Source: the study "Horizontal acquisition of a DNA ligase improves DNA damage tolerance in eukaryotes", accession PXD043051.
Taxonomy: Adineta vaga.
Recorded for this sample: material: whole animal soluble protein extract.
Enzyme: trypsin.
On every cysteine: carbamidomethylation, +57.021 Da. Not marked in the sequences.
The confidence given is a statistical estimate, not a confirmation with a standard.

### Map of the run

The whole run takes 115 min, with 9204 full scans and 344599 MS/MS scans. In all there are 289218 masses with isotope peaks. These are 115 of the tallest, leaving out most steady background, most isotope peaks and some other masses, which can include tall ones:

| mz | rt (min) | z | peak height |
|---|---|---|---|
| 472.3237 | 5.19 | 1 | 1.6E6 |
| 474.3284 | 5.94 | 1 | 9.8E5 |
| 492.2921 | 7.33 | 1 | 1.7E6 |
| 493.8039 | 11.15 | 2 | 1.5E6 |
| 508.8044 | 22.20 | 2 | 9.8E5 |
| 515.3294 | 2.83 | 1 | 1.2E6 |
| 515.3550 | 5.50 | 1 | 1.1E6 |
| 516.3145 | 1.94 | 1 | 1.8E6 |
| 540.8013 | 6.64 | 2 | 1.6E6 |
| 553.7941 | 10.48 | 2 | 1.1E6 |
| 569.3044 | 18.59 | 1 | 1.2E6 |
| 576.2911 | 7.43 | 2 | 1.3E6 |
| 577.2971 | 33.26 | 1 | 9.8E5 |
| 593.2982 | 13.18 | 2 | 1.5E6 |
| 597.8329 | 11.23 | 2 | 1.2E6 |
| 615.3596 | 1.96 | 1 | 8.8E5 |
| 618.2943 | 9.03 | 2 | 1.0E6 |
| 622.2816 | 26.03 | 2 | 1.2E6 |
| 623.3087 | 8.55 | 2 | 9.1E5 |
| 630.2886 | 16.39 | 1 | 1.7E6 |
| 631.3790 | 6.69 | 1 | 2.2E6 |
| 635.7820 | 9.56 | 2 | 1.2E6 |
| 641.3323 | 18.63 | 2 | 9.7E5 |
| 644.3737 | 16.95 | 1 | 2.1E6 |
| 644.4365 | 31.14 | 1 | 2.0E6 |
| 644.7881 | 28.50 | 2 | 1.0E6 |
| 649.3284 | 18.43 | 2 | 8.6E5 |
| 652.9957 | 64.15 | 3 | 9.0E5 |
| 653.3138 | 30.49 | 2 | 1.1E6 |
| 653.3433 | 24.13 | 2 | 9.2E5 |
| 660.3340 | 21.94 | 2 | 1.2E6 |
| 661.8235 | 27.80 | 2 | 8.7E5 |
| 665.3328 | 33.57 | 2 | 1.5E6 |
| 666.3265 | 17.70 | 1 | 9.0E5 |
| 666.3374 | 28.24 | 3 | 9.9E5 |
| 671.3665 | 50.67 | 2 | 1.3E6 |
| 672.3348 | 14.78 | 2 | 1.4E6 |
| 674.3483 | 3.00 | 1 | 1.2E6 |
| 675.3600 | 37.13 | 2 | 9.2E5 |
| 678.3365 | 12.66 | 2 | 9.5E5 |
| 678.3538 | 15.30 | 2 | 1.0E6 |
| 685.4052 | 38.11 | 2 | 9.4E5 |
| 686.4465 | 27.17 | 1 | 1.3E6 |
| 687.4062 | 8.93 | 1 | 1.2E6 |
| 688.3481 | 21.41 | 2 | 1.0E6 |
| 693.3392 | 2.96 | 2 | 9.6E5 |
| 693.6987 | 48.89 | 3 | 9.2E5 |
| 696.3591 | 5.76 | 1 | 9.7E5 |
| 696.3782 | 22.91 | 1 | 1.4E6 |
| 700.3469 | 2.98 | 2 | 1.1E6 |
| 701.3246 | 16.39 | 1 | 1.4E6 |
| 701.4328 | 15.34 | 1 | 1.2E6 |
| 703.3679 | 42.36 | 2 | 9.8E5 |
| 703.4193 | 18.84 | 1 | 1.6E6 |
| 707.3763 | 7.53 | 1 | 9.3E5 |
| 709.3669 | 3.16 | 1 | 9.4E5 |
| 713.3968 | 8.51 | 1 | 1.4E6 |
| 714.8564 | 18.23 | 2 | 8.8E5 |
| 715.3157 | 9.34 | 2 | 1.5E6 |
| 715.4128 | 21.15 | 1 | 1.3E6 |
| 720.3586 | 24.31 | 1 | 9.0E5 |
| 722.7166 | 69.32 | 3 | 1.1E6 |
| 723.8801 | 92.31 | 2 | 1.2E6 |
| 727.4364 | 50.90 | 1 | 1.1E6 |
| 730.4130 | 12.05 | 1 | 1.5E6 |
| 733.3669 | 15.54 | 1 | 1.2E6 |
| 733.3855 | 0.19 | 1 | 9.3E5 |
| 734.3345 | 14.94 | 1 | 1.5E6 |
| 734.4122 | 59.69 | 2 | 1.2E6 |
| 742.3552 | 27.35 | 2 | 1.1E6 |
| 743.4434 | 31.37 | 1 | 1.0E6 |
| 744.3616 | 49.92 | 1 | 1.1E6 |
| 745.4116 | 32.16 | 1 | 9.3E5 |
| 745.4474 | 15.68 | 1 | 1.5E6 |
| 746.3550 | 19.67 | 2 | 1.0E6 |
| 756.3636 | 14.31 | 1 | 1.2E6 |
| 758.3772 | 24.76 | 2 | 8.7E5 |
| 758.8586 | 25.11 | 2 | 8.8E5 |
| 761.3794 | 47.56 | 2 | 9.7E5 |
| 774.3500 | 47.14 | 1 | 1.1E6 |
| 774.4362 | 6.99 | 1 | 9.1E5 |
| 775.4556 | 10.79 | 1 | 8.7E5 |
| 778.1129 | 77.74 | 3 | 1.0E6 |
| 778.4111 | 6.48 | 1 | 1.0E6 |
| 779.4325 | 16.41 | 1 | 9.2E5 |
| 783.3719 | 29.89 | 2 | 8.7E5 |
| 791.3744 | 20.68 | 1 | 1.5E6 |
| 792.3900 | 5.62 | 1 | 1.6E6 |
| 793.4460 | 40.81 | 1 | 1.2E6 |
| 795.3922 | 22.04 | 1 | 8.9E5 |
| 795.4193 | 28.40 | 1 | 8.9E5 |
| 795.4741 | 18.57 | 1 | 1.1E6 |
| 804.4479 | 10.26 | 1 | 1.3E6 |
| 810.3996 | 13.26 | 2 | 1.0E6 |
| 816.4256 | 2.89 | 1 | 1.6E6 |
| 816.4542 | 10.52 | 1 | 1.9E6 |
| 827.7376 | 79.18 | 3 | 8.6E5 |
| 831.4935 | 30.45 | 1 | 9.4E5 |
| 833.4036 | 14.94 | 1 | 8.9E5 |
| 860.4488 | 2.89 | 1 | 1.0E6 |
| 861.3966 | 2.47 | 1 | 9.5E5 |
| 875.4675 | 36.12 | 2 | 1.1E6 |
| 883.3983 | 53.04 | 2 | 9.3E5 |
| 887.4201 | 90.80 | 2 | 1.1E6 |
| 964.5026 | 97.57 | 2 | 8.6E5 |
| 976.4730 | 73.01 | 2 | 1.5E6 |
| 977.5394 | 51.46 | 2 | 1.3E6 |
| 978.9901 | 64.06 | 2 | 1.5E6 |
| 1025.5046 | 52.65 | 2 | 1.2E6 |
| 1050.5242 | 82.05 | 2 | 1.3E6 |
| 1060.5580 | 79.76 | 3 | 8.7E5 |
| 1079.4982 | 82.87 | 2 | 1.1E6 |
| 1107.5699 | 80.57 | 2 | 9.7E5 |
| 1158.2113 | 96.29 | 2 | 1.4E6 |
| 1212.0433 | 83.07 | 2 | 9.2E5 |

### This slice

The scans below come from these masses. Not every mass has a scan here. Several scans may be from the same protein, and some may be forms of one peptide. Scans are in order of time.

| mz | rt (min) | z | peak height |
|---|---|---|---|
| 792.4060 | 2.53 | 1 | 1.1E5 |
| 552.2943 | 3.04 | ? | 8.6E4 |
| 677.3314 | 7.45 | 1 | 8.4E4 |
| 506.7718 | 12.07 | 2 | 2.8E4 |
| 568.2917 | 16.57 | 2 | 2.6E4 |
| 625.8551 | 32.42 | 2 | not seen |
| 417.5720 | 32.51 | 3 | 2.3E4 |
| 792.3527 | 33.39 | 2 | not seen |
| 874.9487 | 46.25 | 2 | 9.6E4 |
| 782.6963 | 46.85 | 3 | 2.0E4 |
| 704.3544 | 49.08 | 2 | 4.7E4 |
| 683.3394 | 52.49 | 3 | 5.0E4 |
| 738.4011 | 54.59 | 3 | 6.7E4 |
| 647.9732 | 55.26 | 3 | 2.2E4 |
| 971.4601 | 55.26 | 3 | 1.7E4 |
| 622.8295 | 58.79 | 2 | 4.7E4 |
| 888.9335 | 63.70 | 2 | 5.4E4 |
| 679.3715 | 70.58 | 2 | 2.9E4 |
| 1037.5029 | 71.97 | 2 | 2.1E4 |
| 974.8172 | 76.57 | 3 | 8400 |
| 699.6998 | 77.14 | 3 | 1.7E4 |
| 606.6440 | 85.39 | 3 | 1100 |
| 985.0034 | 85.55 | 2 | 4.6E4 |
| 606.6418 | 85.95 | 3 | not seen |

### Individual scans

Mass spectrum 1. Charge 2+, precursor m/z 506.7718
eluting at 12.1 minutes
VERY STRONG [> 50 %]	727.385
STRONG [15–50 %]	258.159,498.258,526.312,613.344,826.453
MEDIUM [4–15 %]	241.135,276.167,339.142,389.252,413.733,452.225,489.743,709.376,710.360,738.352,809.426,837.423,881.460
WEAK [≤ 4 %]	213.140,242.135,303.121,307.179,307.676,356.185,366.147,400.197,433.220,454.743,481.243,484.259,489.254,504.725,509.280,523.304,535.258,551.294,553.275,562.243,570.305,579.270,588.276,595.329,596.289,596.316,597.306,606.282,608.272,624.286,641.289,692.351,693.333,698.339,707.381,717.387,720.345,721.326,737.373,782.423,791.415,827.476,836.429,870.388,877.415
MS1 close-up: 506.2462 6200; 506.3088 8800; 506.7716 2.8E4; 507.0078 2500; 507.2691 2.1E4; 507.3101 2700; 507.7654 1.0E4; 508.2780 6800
Peak identities: a(2) (258.159), y(2) (276.167), y(5)^2 (307.179), int(NSH) (339.142), y(3) (389.252), b(3) (400.197), y(7)^2 (413.733), int(NSHL) (452.225), precursor-17^2 (498.258), y(4)-17 (509.280), y(4) (526.312), y(5)-18 (595.329), y(5)-17 (596.316), b(5)-18 (606.282), y(5) (613.344), b(5) (624.286), y(6)-18 (709.376), y(6)-17 (710.360), b(6)-17 (720.345), y(6) (727.385), b(6) (737.373), y(7)-17 (809.426), y(7) (826.453)
Top hit: WVNSHLTR
Estimated probability: 0.99

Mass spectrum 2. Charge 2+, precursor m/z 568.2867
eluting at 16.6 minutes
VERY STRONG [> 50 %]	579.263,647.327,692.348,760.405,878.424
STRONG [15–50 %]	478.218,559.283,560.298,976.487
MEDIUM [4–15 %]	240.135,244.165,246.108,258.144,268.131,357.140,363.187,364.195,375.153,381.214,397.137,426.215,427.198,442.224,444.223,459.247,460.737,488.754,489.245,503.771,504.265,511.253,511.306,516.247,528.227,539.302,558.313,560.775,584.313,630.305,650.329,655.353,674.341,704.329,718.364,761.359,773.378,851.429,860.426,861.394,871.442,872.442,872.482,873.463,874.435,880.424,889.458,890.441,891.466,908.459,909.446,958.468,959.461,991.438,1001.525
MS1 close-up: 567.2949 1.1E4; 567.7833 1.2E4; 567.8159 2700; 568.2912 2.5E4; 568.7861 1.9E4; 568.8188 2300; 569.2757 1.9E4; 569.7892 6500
Peak identities: b(2)-18 (240.135), b(2) (258.144), y(3) (363.187), b(3)-18 (426.215), b(3)-17 (427.198), b(3) (444.223), y(4) (478.218), y(8)^2 (503.771), int(WLTD) (516.247), b(4)-18 (539.302), precursor-18^2 (559.283), y(5) (579.263), y(6)-18 (674.341), y(6) (692.348), b(6) (773.378), b(7) (860.426), y(7)-17 (861.394), y(7) (878.424)
Top hit: EKWLTDSEK
Estimated probability: 0.99

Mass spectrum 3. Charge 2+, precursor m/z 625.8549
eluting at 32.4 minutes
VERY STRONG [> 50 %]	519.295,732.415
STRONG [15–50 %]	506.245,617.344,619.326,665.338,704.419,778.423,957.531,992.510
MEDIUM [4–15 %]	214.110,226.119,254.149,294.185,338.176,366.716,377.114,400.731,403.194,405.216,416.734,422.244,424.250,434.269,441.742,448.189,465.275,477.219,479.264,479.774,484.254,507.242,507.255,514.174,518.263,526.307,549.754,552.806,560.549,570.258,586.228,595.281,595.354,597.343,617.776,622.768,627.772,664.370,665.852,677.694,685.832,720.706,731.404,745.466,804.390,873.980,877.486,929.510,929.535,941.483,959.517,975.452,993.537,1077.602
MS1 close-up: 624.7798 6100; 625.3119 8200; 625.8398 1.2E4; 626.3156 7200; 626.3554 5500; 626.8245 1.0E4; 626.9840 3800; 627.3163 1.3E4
Peak identities: int(PQ) (226.119), y(2) (294.185), b(6)^2 (366.716), y(3)-17 (405.216), y(3) (422.244), b(8)^2 (479.264), b(4) (506.245), y(4) (519.295), b(9)^2 (552.806), precursor-17^2 (617.344), b(5) (619.326), int(PDLIPQ) (664.370), a(6) (704.419), b(6) (732.415), y(6) (745.466), a(8) (929.535), b(8) (957.531)
Top hit: HRPDLIPQFK
Estimated probability: 0.99

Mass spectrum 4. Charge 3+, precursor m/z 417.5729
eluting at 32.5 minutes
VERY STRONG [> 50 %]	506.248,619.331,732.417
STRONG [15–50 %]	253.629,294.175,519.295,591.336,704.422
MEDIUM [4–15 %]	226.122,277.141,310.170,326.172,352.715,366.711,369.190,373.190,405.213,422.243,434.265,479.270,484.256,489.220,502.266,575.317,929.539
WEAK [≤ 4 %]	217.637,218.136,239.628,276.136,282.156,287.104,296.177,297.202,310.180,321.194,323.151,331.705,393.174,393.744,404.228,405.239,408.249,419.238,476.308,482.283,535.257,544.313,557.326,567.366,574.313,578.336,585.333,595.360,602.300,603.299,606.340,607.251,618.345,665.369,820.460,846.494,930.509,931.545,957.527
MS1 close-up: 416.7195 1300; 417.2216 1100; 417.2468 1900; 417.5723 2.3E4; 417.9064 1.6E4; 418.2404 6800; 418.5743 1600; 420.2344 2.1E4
Same neutral mass as scan 3, at another charge and at about the same time. Recurring here: scan 3's b(4), b(5), b(6), b(6)^2, b(8), b(8)^2, y(3) and y(4).
Peak identities: b(4)^2 (253.629), int(QF) (276.136), b(2)-17 (277.141), b(5)^2 (310.170), int(PDL) (326.172), b(6)^2 (366.711), int(RPD) (369.190), int(PQF) (373.190), y(3)-18 (404.228), y(3)-17 (405.213), y(3) (422.243), b(8)^2 (479.270), b(4)-17 (489.220), y(4)-17 (502.266), b(4) (506.248), y(4) (519.295), y(9)^2 (557.326), a(5) (591.336), b(5)-17 (602.300), b(5) (619.331), a(6) (704.422), b(6) (732.417), a(8) (929.539), b(8) (957.527)
Top hit: HRPDLIPQFK
Estimated probability: 0.99

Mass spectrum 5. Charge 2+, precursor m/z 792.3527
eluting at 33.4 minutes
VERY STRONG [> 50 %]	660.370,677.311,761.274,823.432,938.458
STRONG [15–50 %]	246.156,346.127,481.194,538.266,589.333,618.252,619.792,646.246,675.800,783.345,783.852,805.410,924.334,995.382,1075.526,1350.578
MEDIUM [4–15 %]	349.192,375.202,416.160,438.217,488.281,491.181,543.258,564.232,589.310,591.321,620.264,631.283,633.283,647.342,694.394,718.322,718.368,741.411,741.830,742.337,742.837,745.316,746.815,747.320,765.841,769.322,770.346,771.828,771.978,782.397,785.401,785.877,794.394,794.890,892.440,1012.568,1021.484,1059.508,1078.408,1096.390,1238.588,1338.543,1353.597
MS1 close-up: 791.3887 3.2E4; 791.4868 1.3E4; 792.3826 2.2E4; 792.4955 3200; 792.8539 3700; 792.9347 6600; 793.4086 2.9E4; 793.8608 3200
Peak identities: y(2) (246.156), b(3) (346.127), y(3) (375.202), int(DYH) (416.160), y(4) (488.281), b(4)-18 (491.181), y(9)^2 (538.266), y(5) (589.333), a(5) (618.252), y(10)^2 (619.792), b(5) (646.246), y(6) (660.370), y(11)^2 (677.311), y(12)^2 (741.830), y(12)^2 M+1 (742.337), y(12)^2 M+2 (742.837), b(6) (761.274), precursor-18^2 (783.345), precursor-17^2 (783.852), y(7)-18 (805.410), y(7) (823.432), b(7) (924.334), y(8) (938.458), b(8) (995.382), y(9) (1075.526), b(9)-18 (1078.408), y(10) (1238.588), b(11) (1338.543), y(11) (1353.597)
Top hit: TEDYHDYATIEAR
Estimated probability: 0.99

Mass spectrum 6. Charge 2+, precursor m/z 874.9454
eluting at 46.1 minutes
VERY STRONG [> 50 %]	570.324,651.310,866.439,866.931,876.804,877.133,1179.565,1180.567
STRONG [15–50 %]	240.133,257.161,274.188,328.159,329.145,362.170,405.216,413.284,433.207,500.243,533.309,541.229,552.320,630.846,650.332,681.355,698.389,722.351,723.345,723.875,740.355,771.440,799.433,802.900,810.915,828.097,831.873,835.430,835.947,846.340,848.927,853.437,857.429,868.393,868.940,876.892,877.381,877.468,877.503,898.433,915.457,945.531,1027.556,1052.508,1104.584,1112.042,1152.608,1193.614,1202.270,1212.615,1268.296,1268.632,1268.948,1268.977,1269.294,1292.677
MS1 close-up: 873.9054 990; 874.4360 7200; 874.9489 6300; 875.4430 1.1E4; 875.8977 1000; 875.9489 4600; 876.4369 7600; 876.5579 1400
Peak identities: b(2)-17 (240.133), b(2) (257.161), int(QEA) (329.145), y(3) (433.207), b(5)-18 (552.320), b(5) (570.324), b(12)-17^2 (650.332), y(5) (651.310), b(6)-17 (681.355), b(6) (698.389), y(6) (722.351), a(7) (771.440), b(7) (799.433), y(7) (835.430), precursor-17^2 (866.439), b(9) (1027.556), b(11)-17 (1152.608), y(10) (1179.565), y(10) M+1 (1180.567)
Top hit: KQEAIQTDIAAFEER
Estimated probability: 0.99

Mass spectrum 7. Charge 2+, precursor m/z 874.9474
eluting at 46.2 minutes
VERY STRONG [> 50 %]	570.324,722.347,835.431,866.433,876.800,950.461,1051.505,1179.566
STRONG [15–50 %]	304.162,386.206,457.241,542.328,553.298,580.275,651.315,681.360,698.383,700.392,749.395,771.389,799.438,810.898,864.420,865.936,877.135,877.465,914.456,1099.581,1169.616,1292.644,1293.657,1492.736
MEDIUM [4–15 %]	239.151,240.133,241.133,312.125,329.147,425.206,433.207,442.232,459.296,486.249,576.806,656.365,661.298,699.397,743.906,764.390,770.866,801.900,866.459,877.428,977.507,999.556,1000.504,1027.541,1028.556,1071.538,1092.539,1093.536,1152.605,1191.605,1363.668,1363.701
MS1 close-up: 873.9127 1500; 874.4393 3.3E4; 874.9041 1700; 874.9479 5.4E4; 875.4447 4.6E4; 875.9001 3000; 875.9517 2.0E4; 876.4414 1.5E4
Same precursor as scan 6 and at about the same time. Shared peaks include that scan's b(6), b(7), b(9), y(3), y(5), y(6), y(7) and y(10).
Peak identities: b(2)-18 (239.151), b(2)-17 (240.133), y(2) (304.162), int(QEA) (329.147), b(3) (386.206), y(3) (433.207), int(QEAI) (442.232), b(4) (457.241), a(5) (542.328), b(5)-17 (553.298), b(5) (570.324), b(11)-17^2 (576.806), y(4) (580.275), y(5) (651.315), b(6)-17 (681.360), b(6) (698.383), y(6) (722.347), b(7) (799.438), y(14)-18^2 (801.900), y(14)^2 (810.898), y(7) (835.431), precursor-18^2 (865.936), precursor-17^2 (866.433), b(8) (914.456), y(8) (950.461), b(9) (1027.541), y(9) (1051.505), b(11)-17 (1152.605), b(11) (1169.616), y(10) (1179.566), y(11) (1292.644), y(11) M+1 (1293.657), y(12) (1363.701), y(13) (1492.736)
Top hit: KQEAIQTDIAAFEER
Estimated probability: 0.99

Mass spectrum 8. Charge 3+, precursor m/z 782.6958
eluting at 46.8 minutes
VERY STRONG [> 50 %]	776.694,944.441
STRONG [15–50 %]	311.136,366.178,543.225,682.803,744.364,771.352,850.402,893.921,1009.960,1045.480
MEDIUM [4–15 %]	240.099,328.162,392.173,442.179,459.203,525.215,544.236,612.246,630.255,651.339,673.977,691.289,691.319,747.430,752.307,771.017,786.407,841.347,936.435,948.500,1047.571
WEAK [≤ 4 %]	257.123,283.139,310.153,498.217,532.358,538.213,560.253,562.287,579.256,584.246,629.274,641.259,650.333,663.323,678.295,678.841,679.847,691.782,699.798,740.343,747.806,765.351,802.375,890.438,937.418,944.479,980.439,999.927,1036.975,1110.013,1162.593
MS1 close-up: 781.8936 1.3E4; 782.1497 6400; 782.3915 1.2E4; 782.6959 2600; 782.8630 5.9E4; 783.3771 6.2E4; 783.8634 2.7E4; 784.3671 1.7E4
Peak identities: no assignments
Top hit: unidentified

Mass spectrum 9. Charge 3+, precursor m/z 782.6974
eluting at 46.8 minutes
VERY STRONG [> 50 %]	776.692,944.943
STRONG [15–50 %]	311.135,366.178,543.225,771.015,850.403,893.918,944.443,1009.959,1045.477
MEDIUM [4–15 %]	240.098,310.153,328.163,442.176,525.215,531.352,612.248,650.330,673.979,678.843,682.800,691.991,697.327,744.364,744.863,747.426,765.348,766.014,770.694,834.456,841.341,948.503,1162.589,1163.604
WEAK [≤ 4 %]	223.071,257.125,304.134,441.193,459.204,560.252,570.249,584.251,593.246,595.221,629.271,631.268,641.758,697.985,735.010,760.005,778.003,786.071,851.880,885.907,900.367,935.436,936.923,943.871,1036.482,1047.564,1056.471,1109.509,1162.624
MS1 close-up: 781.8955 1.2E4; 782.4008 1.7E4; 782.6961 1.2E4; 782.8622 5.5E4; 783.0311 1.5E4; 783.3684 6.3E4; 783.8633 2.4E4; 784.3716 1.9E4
Peak identities: no assignments
Top hit: not identified

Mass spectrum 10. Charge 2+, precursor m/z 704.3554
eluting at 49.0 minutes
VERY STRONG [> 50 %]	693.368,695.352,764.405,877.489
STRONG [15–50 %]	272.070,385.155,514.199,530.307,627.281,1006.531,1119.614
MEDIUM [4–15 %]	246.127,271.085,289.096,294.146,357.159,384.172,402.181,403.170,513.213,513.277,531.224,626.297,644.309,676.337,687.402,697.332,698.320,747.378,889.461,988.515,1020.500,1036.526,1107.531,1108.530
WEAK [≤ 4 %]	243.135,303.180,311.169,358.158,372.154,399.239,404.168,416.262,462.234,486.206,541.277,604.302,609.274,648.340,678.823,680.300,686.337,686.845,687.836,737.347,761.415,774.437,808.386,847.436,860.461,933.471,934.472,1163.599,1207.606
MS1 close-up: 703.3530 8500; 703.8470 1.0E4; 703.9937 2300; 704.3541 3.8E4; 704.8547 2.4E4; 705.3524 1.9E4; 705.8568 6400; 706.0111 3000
Peak identities: int(LE) (243.135), b(2)-18 (271.085), b(2)-17 (272.070), b(2) (289.096), y(2) (303.180), b(3)-18 (384.172), b(3)-17 (385.155), y(3)-17 (399.239), b(3) (402.181), y(3) (416.262), int(LAYN) (462.234), b(4)-18 (513.213), y(4)-17 (513.277), b(4)-17 (514.199), y(4) (530.307), b(4) (531.224), b(5)-18 (626.297), b(5)-17 (627.281), b(5) (644.309), y(5)-17 (676.337), y(5) (693.368), precursor-18^2 (695.352), b(6)-18 (697.332), b(6)-17 (698.320), y(6)-17 (747.378), y(6) (764.405), y(7)-17 (860.461), y(7) (877.489), y(8)-18 (988.515), y(8) (1006.531), y(9) (1119.614)
Top hit: QCLELAYNLQR
Estimated probability: 0.99

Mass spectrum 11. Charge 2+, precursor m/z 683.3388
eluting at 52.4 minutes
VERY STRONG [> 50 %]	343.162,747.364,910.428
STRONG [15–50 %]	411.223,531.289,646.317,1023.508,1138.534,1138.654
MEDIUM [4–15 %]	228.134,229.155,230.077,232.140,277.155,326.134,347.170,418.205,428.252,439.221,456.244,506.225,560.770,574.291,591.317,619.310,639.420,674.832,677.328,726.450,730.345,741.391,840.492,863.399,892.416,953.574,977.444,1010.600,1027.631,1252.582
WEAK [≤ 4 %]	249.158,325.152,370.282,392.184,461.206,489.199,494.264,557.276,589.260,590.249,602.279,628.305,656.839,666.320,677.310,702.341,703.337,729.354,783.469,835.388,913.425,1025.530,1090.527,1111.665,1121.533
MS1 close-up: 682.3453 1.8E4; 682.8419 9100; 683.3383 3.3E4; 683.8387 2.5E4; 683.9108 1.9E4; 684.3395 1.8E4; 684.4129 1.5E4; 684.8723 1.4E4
Peak identities: no assignments
Top hit: none found

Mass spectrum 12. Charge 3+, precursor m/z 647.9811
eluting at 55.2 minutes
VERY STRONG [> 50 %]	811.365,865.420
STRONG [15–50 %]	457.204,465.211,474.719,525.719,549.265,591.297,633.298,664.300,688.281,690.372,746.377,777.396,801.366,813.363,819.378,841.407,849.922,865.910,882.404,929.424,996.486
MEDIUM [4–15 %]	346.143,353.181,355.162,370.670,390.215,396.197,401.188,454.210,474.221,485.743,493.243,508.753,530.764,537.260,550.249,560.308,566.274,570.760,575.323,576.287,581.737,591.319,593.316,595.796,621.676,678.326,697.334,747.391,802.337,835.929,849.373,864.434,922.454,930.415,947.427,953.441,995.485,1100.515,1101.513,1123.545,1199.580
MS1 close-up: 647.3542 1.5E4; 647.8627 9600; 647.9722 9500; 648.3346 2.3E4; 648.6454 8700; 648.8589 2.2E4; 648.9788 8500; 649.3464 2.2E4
Peak identities: b(7)-18^2 (401.188), b(8)-18^2 (465.211), b(8)^2 (474.221), b(9)^2 (530.764), y(4) (549.265), b(10)^2 (566.274), int(PNHNL) (576.287), y(5) (664.300), b(6)-18 (688.281), b(12)^2 (697.334), b(7)-18 (801.366), b(7)-17 (802.337), y(6) (811.365), b(7) (819.378), y(14)-17^2 (841.407), y(14)^2 (849.922), y(7) (882.404), b(8)-18 (929.424), b(8)-17 (930.415), b(8) (947.427), y(8) (995.485), y(9) (1123.545)
Top hit: ENPNHNLQLAFDICEK
Estimated probability: 0.90
Another precursor seems to contribute: LMEMHGESYSSVTVDEK, 3+, precursor 647.96. Ions: y(5) (591.297), y(6) (690.372), y(7) (777.396), y(8) (864.434)

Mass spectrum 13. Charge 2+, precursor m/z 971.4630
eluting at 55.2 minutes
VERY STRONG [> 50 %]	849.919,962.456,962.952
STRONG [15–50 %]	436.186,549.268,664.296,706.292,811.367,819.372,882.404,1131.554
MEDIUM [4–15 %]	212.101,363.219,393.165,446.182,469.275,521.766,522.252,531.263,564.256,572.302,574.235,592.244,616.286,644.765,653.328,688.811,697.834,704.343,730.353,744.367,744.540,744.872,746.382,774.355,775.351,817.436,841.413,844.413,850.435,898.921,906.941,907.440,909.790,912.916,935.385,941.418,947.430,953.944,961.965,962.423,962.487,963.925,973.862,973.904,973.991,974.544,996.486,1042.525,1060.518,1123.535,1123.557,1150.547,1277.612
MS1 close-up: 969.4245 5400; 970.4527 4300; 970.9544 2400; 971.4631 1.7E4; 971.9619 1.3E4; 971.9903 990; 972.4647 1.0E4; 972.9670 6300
The same neutral mass as scan 12, in a different charge state and at about the same time. Shared peaks include scan 12's b(7), b(8), y(4), y(5), y(6), y(7), y(9) and y(14)^2.
Peak identities: int(NP) (212.101), y(3) (436.186), int(NLQL) (469.275), b(9)-17^2 (522.252), y(4)-18 (531.263), y(4) (549.268), a(5) (564.256), b(5)-18 (574.235), b(5) (592.244), y(5) (664.296), b(12)-17^2 (688.811), int(PNHNLQ) (704.343), b(6) (706.292), y(12)^2 (744.367), b(13)-18^2 (744.872), y(6) (811.367), b(7) (819.372), y(14)-17^2 (841.413), y(14)^2 (849.919), y(7) (882.404), y(15)^2 (906.941), y(15)^2 M+1 (907.440), b(8) (947.430), precursor-18^2 (962.456), precursor-17^2 (962.952), b(9) (1060.518), y(9) (1123.535), b(10) (1131.554)
Top hit: ENPNHNLQLAFDICEK
Estimated probability: 0.99

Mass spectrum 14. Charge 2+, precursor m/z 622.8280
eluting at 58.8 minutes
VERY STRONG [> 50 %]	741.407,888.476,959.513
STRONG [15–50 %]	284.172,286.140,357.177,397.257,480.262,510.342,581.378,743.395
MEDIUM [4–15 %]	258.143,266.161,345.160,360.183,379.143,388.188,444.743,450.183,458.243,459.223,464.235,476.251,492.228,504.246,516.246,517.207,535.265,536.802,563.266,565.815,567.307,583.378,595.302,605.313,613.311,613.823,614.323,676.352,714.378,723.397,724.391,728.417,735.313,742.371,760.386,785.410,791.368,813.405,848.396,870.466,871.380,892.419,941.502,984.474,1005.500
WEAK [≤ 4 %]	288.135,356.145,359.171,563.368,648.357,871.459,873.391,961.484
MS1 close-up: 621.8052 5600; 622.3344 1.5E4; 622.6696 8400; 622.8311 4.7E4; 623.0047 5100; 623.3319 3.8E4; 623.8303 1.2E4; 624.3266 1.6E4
Peak identities: a(3) (258.143), y(2)-18 (266.161), y(2) (284.172), b(3) (286.140), int(CAL) (345.160), b(4) (357.177), int(AFC) (379.143), y(3) (397.257), y(7)^2 (444.743), int(AFCA) (450.183), int(CALI) (458.243), a(5) (476.251), y(8)^2 (480.262), int(LAFC) (492.228), b(5) (504.246), y(4) (510.342), y(9)^2 (536.802), y(5) (581.378), precursor-18^2 (613.823), precursor-18^2 M+1 (614.323), b(7) (735.313), y(6) (741.407), b(8) (848.396), y(7) (888.476), y(8) (959.513), b(9) (961.484)
Top hit: DGLAFCALIHK
Estimated probability: 0.99

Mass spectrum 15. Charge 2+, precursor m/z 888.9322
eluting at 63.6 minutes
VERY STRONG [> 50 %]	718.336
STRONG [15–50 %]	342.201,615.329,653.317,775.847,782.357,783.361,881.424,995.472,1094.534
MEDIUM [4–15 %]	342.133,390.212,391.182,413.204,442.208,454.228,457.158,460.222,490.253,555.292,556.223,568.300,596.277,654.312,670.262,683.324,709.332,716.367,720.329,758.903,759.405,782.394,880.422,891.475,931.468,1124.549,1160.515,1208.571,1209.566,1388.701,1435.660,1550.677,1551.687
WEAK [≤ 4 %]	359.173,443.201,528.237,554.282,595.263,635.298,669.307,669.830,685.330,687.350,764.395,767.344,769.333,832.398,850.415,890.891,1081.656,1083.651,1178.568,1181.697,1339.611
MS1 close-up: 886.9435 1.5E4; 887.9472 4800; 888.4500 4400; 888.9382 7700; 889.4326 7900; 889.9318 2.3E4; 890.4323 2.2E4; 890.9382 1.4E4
Peak identities: b(3) (342.201), y(3) (391.182), int(DPED) (457.158), y(4) (490.253), b(5) (568.300), y(10)-18^2 (596.277), y(5)-18 (635.298), y(5) (653.317), int(PEDVNV) (654.312), b(6) (683.324), y(12)-18^2 (709.332), y(12)^2 (718.336), b(7)-18 (764.395), y(13)-17^2 (767.344), y(13)^2 (775.847), y(6) (782.357), b(7) (782.394), y(6) M+1 (783.361), y(14)^2 (832.398), precursor-17^2 (880.422), y(7) (881.424), y(8) (995.472), y(9) (1094.534), b(10) (1124.549), y(10) (1209.566), y(12) (1435.660), y(13) (1550.677), y(13) M+1 (1551.687)
Top hit: LLDPEDVNVEYVDEK
Estimated probability: 0.99

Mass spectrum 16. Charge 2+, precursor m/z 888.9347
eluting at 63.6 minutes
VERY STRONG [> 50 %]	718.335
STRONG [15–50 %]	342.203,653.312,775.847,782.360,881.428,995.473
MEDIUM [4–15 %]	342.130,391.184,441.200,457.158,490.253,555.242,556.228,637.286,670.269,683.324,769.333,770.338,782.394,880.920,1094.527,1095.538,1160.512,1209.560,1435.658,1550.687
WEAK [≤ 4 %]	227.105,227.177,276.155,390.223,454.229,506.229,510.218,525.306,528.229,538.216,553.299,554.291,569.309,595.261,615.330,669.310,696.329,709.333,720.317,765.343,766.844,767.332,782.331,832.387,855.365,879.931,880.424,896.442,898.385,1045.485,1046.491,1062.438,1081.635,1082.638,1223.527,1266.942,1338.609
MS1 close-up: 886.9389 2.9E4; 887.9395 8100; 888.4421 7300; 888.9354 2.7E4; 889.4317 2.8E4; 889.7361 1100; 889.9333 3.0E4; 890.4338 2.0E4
Same precursor as scan 15 and at about the same time. Recurring here: scan 15's y(8), y(9), y(10), y(12), y(12)^2, y(13), y(13)^2 and y(14)^2.
Peak identities: int(PE) (227.105), b(2) (227.177), y(2) (276.155), int(DPE) (342.130), b(3) (342.203), y(3) (391.184), int(PEDV) (441.200), int(DPED) (457.158), y(4) (490.253), int(NVEY) (506.229), int(PEDVN) (555.242), y(5) (653.312), b(6) (683.324), y(12)-18^2 (709.333), y(12)^2 (718.335), y(13)-18^2 (766.844), y(13)-17^2 (767.332), y(13)^2 (775.847), y(6) (782.360), b(7) (782.394), y(14)^2 (832.387), precursor-18^2 (879.931), precursor-17^2 (880.424), precursor-17^2 M+1 (880.920), y(7) (881.428), b(8) (896.442), y(8) (995.473), y(9) (1094.527), y(9) M+1 (1095.538), y(10) (1209.560), y(11) (1338.609), y(12) (1435.658), y(13) (1550.687)
Top hit: LLDPEDVNVEYVDEK
Estimated probability: 0.99

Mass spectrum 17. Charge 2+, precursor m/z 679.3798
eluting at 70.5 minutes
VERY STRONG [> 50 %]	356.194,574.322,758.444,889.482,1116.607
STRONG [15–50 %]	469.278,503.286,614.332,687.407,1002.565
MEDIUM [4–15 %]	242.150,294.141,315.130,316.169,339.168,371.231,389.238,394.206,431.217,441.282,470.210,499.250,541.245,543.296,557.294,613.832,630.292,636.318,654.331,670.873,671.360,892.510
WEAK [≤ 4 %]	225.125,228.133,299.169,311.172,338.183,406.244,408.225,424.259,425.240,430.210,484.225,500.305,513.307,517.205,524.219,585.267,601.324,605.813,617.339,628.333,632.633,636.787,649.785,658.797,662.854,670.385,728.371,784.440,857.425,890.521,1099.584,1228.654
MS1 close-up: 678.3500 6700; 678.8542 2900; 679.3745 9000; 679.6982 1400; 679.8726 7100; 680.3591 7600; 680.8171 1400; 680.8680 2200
Peak identities: b(2)-17 (225.125), int(NI) (228.133), b(2) (242.150), int(ANE) (315.130), int(IMA) (316.169), b(3)-18 (338.183), b(3)-17 (339.168), b(3) (356.194), y(3)-18 (371.231), y(3) (389.238), int(NIMA) (430.210), a(4) (441.282), b(4) (469.278), y(4) (503.286), y(5)-17 (557.294), y(5) (574.322), y(11)-18^2 (613.832), y(11)-17^2 (614.332), b(6)-17 (654.331), precursor-18^2 (670.385), precursor-17^2 (670.873), b(6) (671.360), y(6) (687.407), y(7) (758.444), b(7) (784.440), y(8) (889.482), y(9) (1002.565), y(10)-17 (1099.584), y(10) (1116.607)
Top hit: LQNIMAIANELK
Estimated probability: 0.99

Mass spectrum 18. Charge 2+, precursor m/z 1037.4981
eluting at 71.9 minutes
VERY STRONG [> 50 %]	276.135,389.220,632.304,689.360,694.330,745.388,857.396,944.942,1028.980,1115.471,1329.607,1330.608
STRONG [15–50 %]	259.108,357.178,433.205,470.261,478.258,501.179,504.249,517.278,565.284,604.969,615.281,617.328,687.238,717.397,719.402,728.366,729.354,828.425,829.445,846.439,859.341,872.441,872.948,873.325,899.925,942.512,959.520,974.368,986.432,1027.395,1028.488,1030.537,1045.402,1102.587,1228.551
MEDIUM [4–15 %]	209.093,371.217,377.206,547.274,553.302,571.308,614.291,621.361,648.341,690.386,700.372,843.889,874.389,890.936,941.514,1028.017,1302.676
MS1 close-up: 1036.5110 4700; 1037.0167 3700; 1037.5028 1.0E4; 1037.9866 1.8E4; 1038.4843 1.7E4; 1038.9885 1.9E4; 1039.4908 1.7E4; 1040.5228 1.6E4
Peak identities: b(2)-17 (259.108), b(2) (276.135), int(IQD) (357.178), y(3) (377.206), b(3) (389.220), int(IQDI) (470.261), y(4) (478.258), b(4) (517.278), y(5)-18 (547.274), y(5) (565.284), b(5)-18 (614.291), b(5)-17 (615.281), b(5) (632.304), y(6) (694.330), a(6) (717.397), b(6)-17 (728.366), b(6) (745.388), b(7)-18 (828.425), b(7) (846.439), y(7) (857.396), y(15)-18^2 (890.936), y(15)^2 (899.925), b(8)-18 (941.514), b(8) (959.520), y(8) (986.432), precursor-18^2 (1028.488), precursor-17^2 (1028.980), y(9) (1115.471), y(10) (1228.551), y(11) (1329.607), y(11) M+1 (1330.608)
Top hit: FQIQDITIEEYESTETK
Estimated probability: 0.99

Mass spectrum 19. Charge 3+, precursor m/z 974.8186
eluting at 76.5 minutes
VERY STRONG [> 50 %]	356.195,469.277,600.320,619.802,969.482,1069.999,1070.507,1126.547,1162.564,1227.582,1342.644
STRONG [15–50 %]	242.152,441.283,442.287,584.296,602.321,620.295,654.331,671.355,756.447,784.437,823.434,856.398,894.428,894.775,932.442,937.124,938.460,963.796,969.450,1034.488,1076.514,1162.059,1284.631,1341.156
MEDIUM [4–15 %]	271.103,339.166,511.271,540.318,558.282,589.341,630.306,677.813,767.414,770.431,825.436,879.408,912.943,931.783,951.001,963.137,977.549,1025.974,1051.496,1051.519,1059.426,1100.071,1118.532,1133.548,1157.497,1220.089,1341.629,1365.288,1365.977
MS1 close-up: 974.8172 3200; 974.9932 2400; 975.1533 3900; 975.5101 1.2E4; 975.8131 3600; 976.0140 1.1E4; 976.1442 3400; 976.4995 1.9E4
Compared with scan 5, the neutral mass is about 1338.74 Da heavier. Shared peaks include scan 5's y(5), y(7), y(8) and y(10)^2.
Peak identities: b(2) (242.152), b(3)-17 (339.166), b(3) (356.195), a(4) (441.283), b(4) (469.277), y(5) (589.341), b(5) (600.320), y(10)^2 (619.802), b(6)-17 (654.331), b(6) (671.355), a(7) (756.447), b(7)-17 (767.414), b(7) (784.437), y(7) (823.434), y(14)^2 (856.398), y(15)^2 (912.943), y(24)^3 (937.124), y(8) (938.460), y(17)-17^2 (1025.974), y(17)^2 (1034.488), y(18)^2 (1069.999), y(18)^2 M+1 (1070.507), y(19)^2 (1126.547), y(20)^2 (1162.059), y(20)^2 M+1 (1162.564), y(21)^2 (1227.582), y(23)^2 (1341.156)
Top hit: LQNIMAIANELKTEDYHDYATIEAR
Estimated probability: 0.99

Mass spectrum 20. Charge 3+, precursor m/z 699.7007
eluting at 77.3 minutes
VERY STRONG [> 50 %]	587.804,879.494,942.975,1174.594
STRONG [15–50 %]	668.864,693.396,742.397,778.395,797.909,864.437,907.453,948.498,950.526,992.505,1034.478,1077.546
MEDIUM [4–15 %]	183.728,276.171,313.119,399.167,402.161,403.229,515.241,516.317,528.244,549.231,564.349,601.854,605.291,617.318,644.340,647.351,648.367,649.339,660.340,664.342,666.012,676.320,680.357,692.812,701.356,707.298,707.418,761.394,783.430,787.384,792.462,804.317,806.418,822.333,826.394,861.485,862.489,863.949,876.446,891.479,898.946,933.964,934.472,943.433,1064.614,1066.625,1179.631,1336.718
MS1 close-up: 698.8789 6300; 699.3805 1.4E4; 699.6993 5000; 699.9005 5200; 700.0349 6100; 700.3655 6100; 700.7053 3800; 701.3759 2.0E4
Peak identities: int(FK) (276.171), int(ASDQ) (402.161), y(5) (564.349), y(13)-17^2 (660.340), y(13)^2 (668.864), y(6) (693.396), y(14)^2 (742.397), b(7) (761.394), y(7) (792.462), y(15)-17^2 (797.909), y(15)^2 (806.418), y(8)-18 (861.485), y(8)-18 M+1 (862.489), y(16)^2 (863.949), y(8) (879.494), y(17)-17^2 (898.946), y(17)^2 (907.453), y(18)-18^2 (933.964), y(18)-17^2 (934.472), y(18)^2 (942.975), y(9) (950.526), y(19)^2 (992.505), b(10) (1034.478), y(13) (1336.718)
Top hit: LVASDQFGTDLASVEAAFKK
Estimated probability: 0.99

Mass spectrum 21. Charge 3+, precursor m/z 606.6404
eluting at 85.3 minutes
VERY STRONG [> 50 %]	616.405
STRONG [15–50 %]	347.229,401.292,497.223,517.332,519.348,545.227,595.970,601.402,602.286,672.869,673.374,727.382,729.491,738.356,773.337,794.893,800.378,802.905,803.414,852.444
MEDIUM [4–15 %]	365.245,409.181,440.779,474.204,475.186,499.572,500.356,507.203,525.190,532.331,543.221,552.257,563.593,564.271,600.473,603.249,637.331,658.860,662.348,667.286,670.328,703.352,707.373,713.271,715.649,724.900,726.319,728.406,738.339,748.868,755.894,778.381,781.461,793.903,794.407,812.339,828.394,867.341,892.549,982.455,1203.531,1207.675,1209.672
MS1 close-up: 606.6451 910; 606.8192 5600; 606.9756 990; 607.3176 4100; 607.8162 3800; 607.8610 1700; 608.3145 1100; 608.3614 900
Peak identities: y(3) (347.229), y(7)^2 (365.245), b(4) (474.204), y(5) (517.332), b(8)^2 (545.227), y(6) (616.405), y(11)^2 (672.869), y(11)^2 M+1 (673.374), y(7) (729.491), y(13)-18^2 (793.903), y(13)-17^2 (794.407), y(13)^2 (802.905), y(13)^2 M+1 (803.414), y(14)^2 (852.444), y(8) (892.549), y(10) (1207.675)
Top hit: NVEMHWEYLVGLVTK
Estimated probability: 0.90

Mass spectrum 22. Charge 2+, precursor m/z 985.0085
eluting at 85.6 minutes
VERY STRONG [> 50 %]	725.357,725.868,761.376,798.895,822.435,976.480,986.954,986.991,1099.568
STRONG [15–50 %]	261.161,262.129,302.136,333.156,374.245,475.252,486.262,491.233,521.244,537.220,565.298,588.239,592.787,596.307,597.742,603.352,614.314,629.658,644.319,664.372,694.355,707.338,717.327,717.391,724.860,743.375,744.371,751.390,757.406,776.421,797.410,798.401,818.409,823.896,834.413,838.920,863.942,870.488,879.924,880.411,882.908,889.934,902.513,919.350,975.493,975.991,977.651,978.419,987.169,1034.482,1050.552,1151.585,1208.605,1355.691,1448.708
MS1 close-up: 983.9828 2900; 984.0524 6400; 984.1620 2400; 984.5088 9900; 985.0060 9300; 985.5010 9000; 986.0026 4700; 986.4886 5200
Compared with scan 20, the neutral mass is about 128.08 Da lighter. The peaks in common include scan 20's b(10). Moved by the same mass: that scan's y(7) to 664.372 (y(6) here), y(9) to 822.435 (y(8) here).
Peak identities: int(QFG) (333.156), b(5) (486.262), y(5) (565.298), b(6)-18 (596.307), b(6) (614.314), y(6) (664.372), b(7)-18 (743.375), y(7) (751.390), b(7) (761.376), b(8) (818.409), y(8) (822.435), y(16)-18^2 (834.413), precursor-18^2 (975.991), precursor-17^2 (976.480), b(10) (1034.482), y(10) (1050.552), y(11) (1151.585), y(12) (1208.605), y(13) (1355.691)
Top hit: LVASDQFGTDLASVEAAFK
Estimated probability: 0.99

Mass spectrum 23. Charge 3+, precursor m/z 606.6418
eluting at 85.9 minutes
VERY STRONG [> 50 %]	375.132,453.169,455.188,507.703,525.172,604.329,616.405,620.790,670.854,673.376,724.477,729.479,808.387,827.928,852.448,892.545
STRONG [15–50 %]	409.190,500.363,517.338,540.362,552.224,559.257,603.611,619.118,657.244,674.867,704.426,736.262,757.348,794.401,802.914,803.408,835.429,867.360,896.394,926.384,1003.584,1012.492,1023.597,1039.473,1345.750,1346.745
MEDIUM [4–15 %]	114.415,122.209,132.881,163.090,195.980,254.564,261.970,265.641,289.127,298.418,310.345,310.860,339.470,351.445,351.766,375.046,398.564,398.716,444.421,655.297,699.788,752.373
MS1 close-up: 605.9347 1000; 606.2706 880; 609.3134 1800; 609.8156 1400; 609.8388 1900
The same precursor as scan 21. Recurring here: that scan's y(5), y(6), y(7), y(8), y(13)^2 and y(14)^2.
Peak identities: b(7)-17^2 (455.188), y(5) (517.338), y(10)^2 (604.329), y(6) (616.405), y(7) (729.479), y(13)-17^2 (794.401), y(13)^2 (802.914), y(13)^2 M+1 (803.408), y(14)^2 (852.448), y(8) (892.545), b(7) (926.384), y(9)-18 (1003.584)
Top hit: NVEMHWEYLVGLVTK
Estimated probability: 0.90

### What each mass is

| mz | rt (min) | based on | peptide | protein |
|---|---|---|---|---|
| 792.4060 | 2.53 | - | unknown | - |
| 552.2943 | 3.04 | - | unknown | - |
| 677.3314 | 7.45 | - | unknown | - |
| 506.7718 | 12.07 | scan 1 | WVNSHLTR | Spectrin beta chain (A0A814U5V8) |
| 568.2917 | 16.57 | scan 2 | EKWLTDSEK | Spectrin beta chain (A0A814U5V8) |
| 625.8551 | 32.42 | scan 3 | HRPDLIPQFK | Spectrin beta chain (A0A814U5V8) |
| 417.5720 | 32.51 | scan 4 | HRPDLIPQFK | Spectrin beta chain (A0A814U5V8) |
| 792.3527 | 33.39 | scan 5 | TEDYHDYATIEAR | Spectrin beta chain (A0A814U5V8) |
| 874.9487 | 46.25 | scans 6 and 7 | KQEAIQTDIAAFEER | Spectrin beta chain (A0A814U5V8) |
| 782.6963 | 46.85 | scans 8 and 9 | unknown | - |
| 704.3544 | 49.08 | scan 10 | QCLELAYNLQR | Spectrin beta chain (A0A814U5V8) |
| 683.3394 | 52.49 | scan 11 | unknown | - |
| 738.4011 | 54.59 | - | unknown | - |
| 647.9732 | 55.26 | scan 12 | ENPNHNLQLAFDICEK | Spectrin beta chain (A0A814U5V8) |
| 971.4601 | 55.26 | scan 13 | ENPNHNLQLAFDICEK | Spectrin beta chain (A0A814U5V8) |
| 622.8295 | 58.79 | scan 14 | DGLAFCALIHK | Spectrin beta chain (A0A814U5V8) |
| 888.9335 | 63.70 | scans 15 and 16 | LLDPEDVNVEYVDEK | Spectrin beta chain (A0A814U5V8) |
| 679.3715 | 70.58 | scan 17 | LQNIMAIANELK | Spectrin beta chain (A0A814U5V8) |
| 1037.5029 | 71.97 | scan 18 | FQIQDITIEEYESTETK | Spectrin beta chain (A0A814U5V8) |
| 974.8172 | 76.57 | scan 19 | LQNIMAIANELKTEDYHDYATIEAR | Spectrin beta chain (A0A814U5V8) |
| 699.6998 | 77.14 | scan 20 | LVASDQFGTDLASVEAAFKK | Spectrin beta chain (A0A814U5V8) |
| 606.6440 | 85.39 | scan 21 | NVEMHWEYLVGLVTK | Spectrin beta chain (A0A814U5V8) |
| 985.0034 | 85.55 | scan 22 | LVASDQFGTDLASVEAAFK | Spectrin beta chain (A0A814U5V8) |
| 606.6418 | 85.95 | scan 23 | NVEMHWEYLVGLVTK | Spectrin beta chain (A0A814U5V8) |

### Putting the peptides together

- Scans 1, 2, 3, 4, 5, 6, 7, 10, 12, 13, 14, 15, 16, 17, 18, 19, 20, 21, 22 and 23: 15 peptides of Spectrin beta chain (EDS130_LOCUS23648, A0A814U5V8, Adineta ricciae). These scans cover residues 88-95, 182-198, 229-249, 254-269, 276-290, 461-528, 531-545 and 548-558 of its 2428 residues.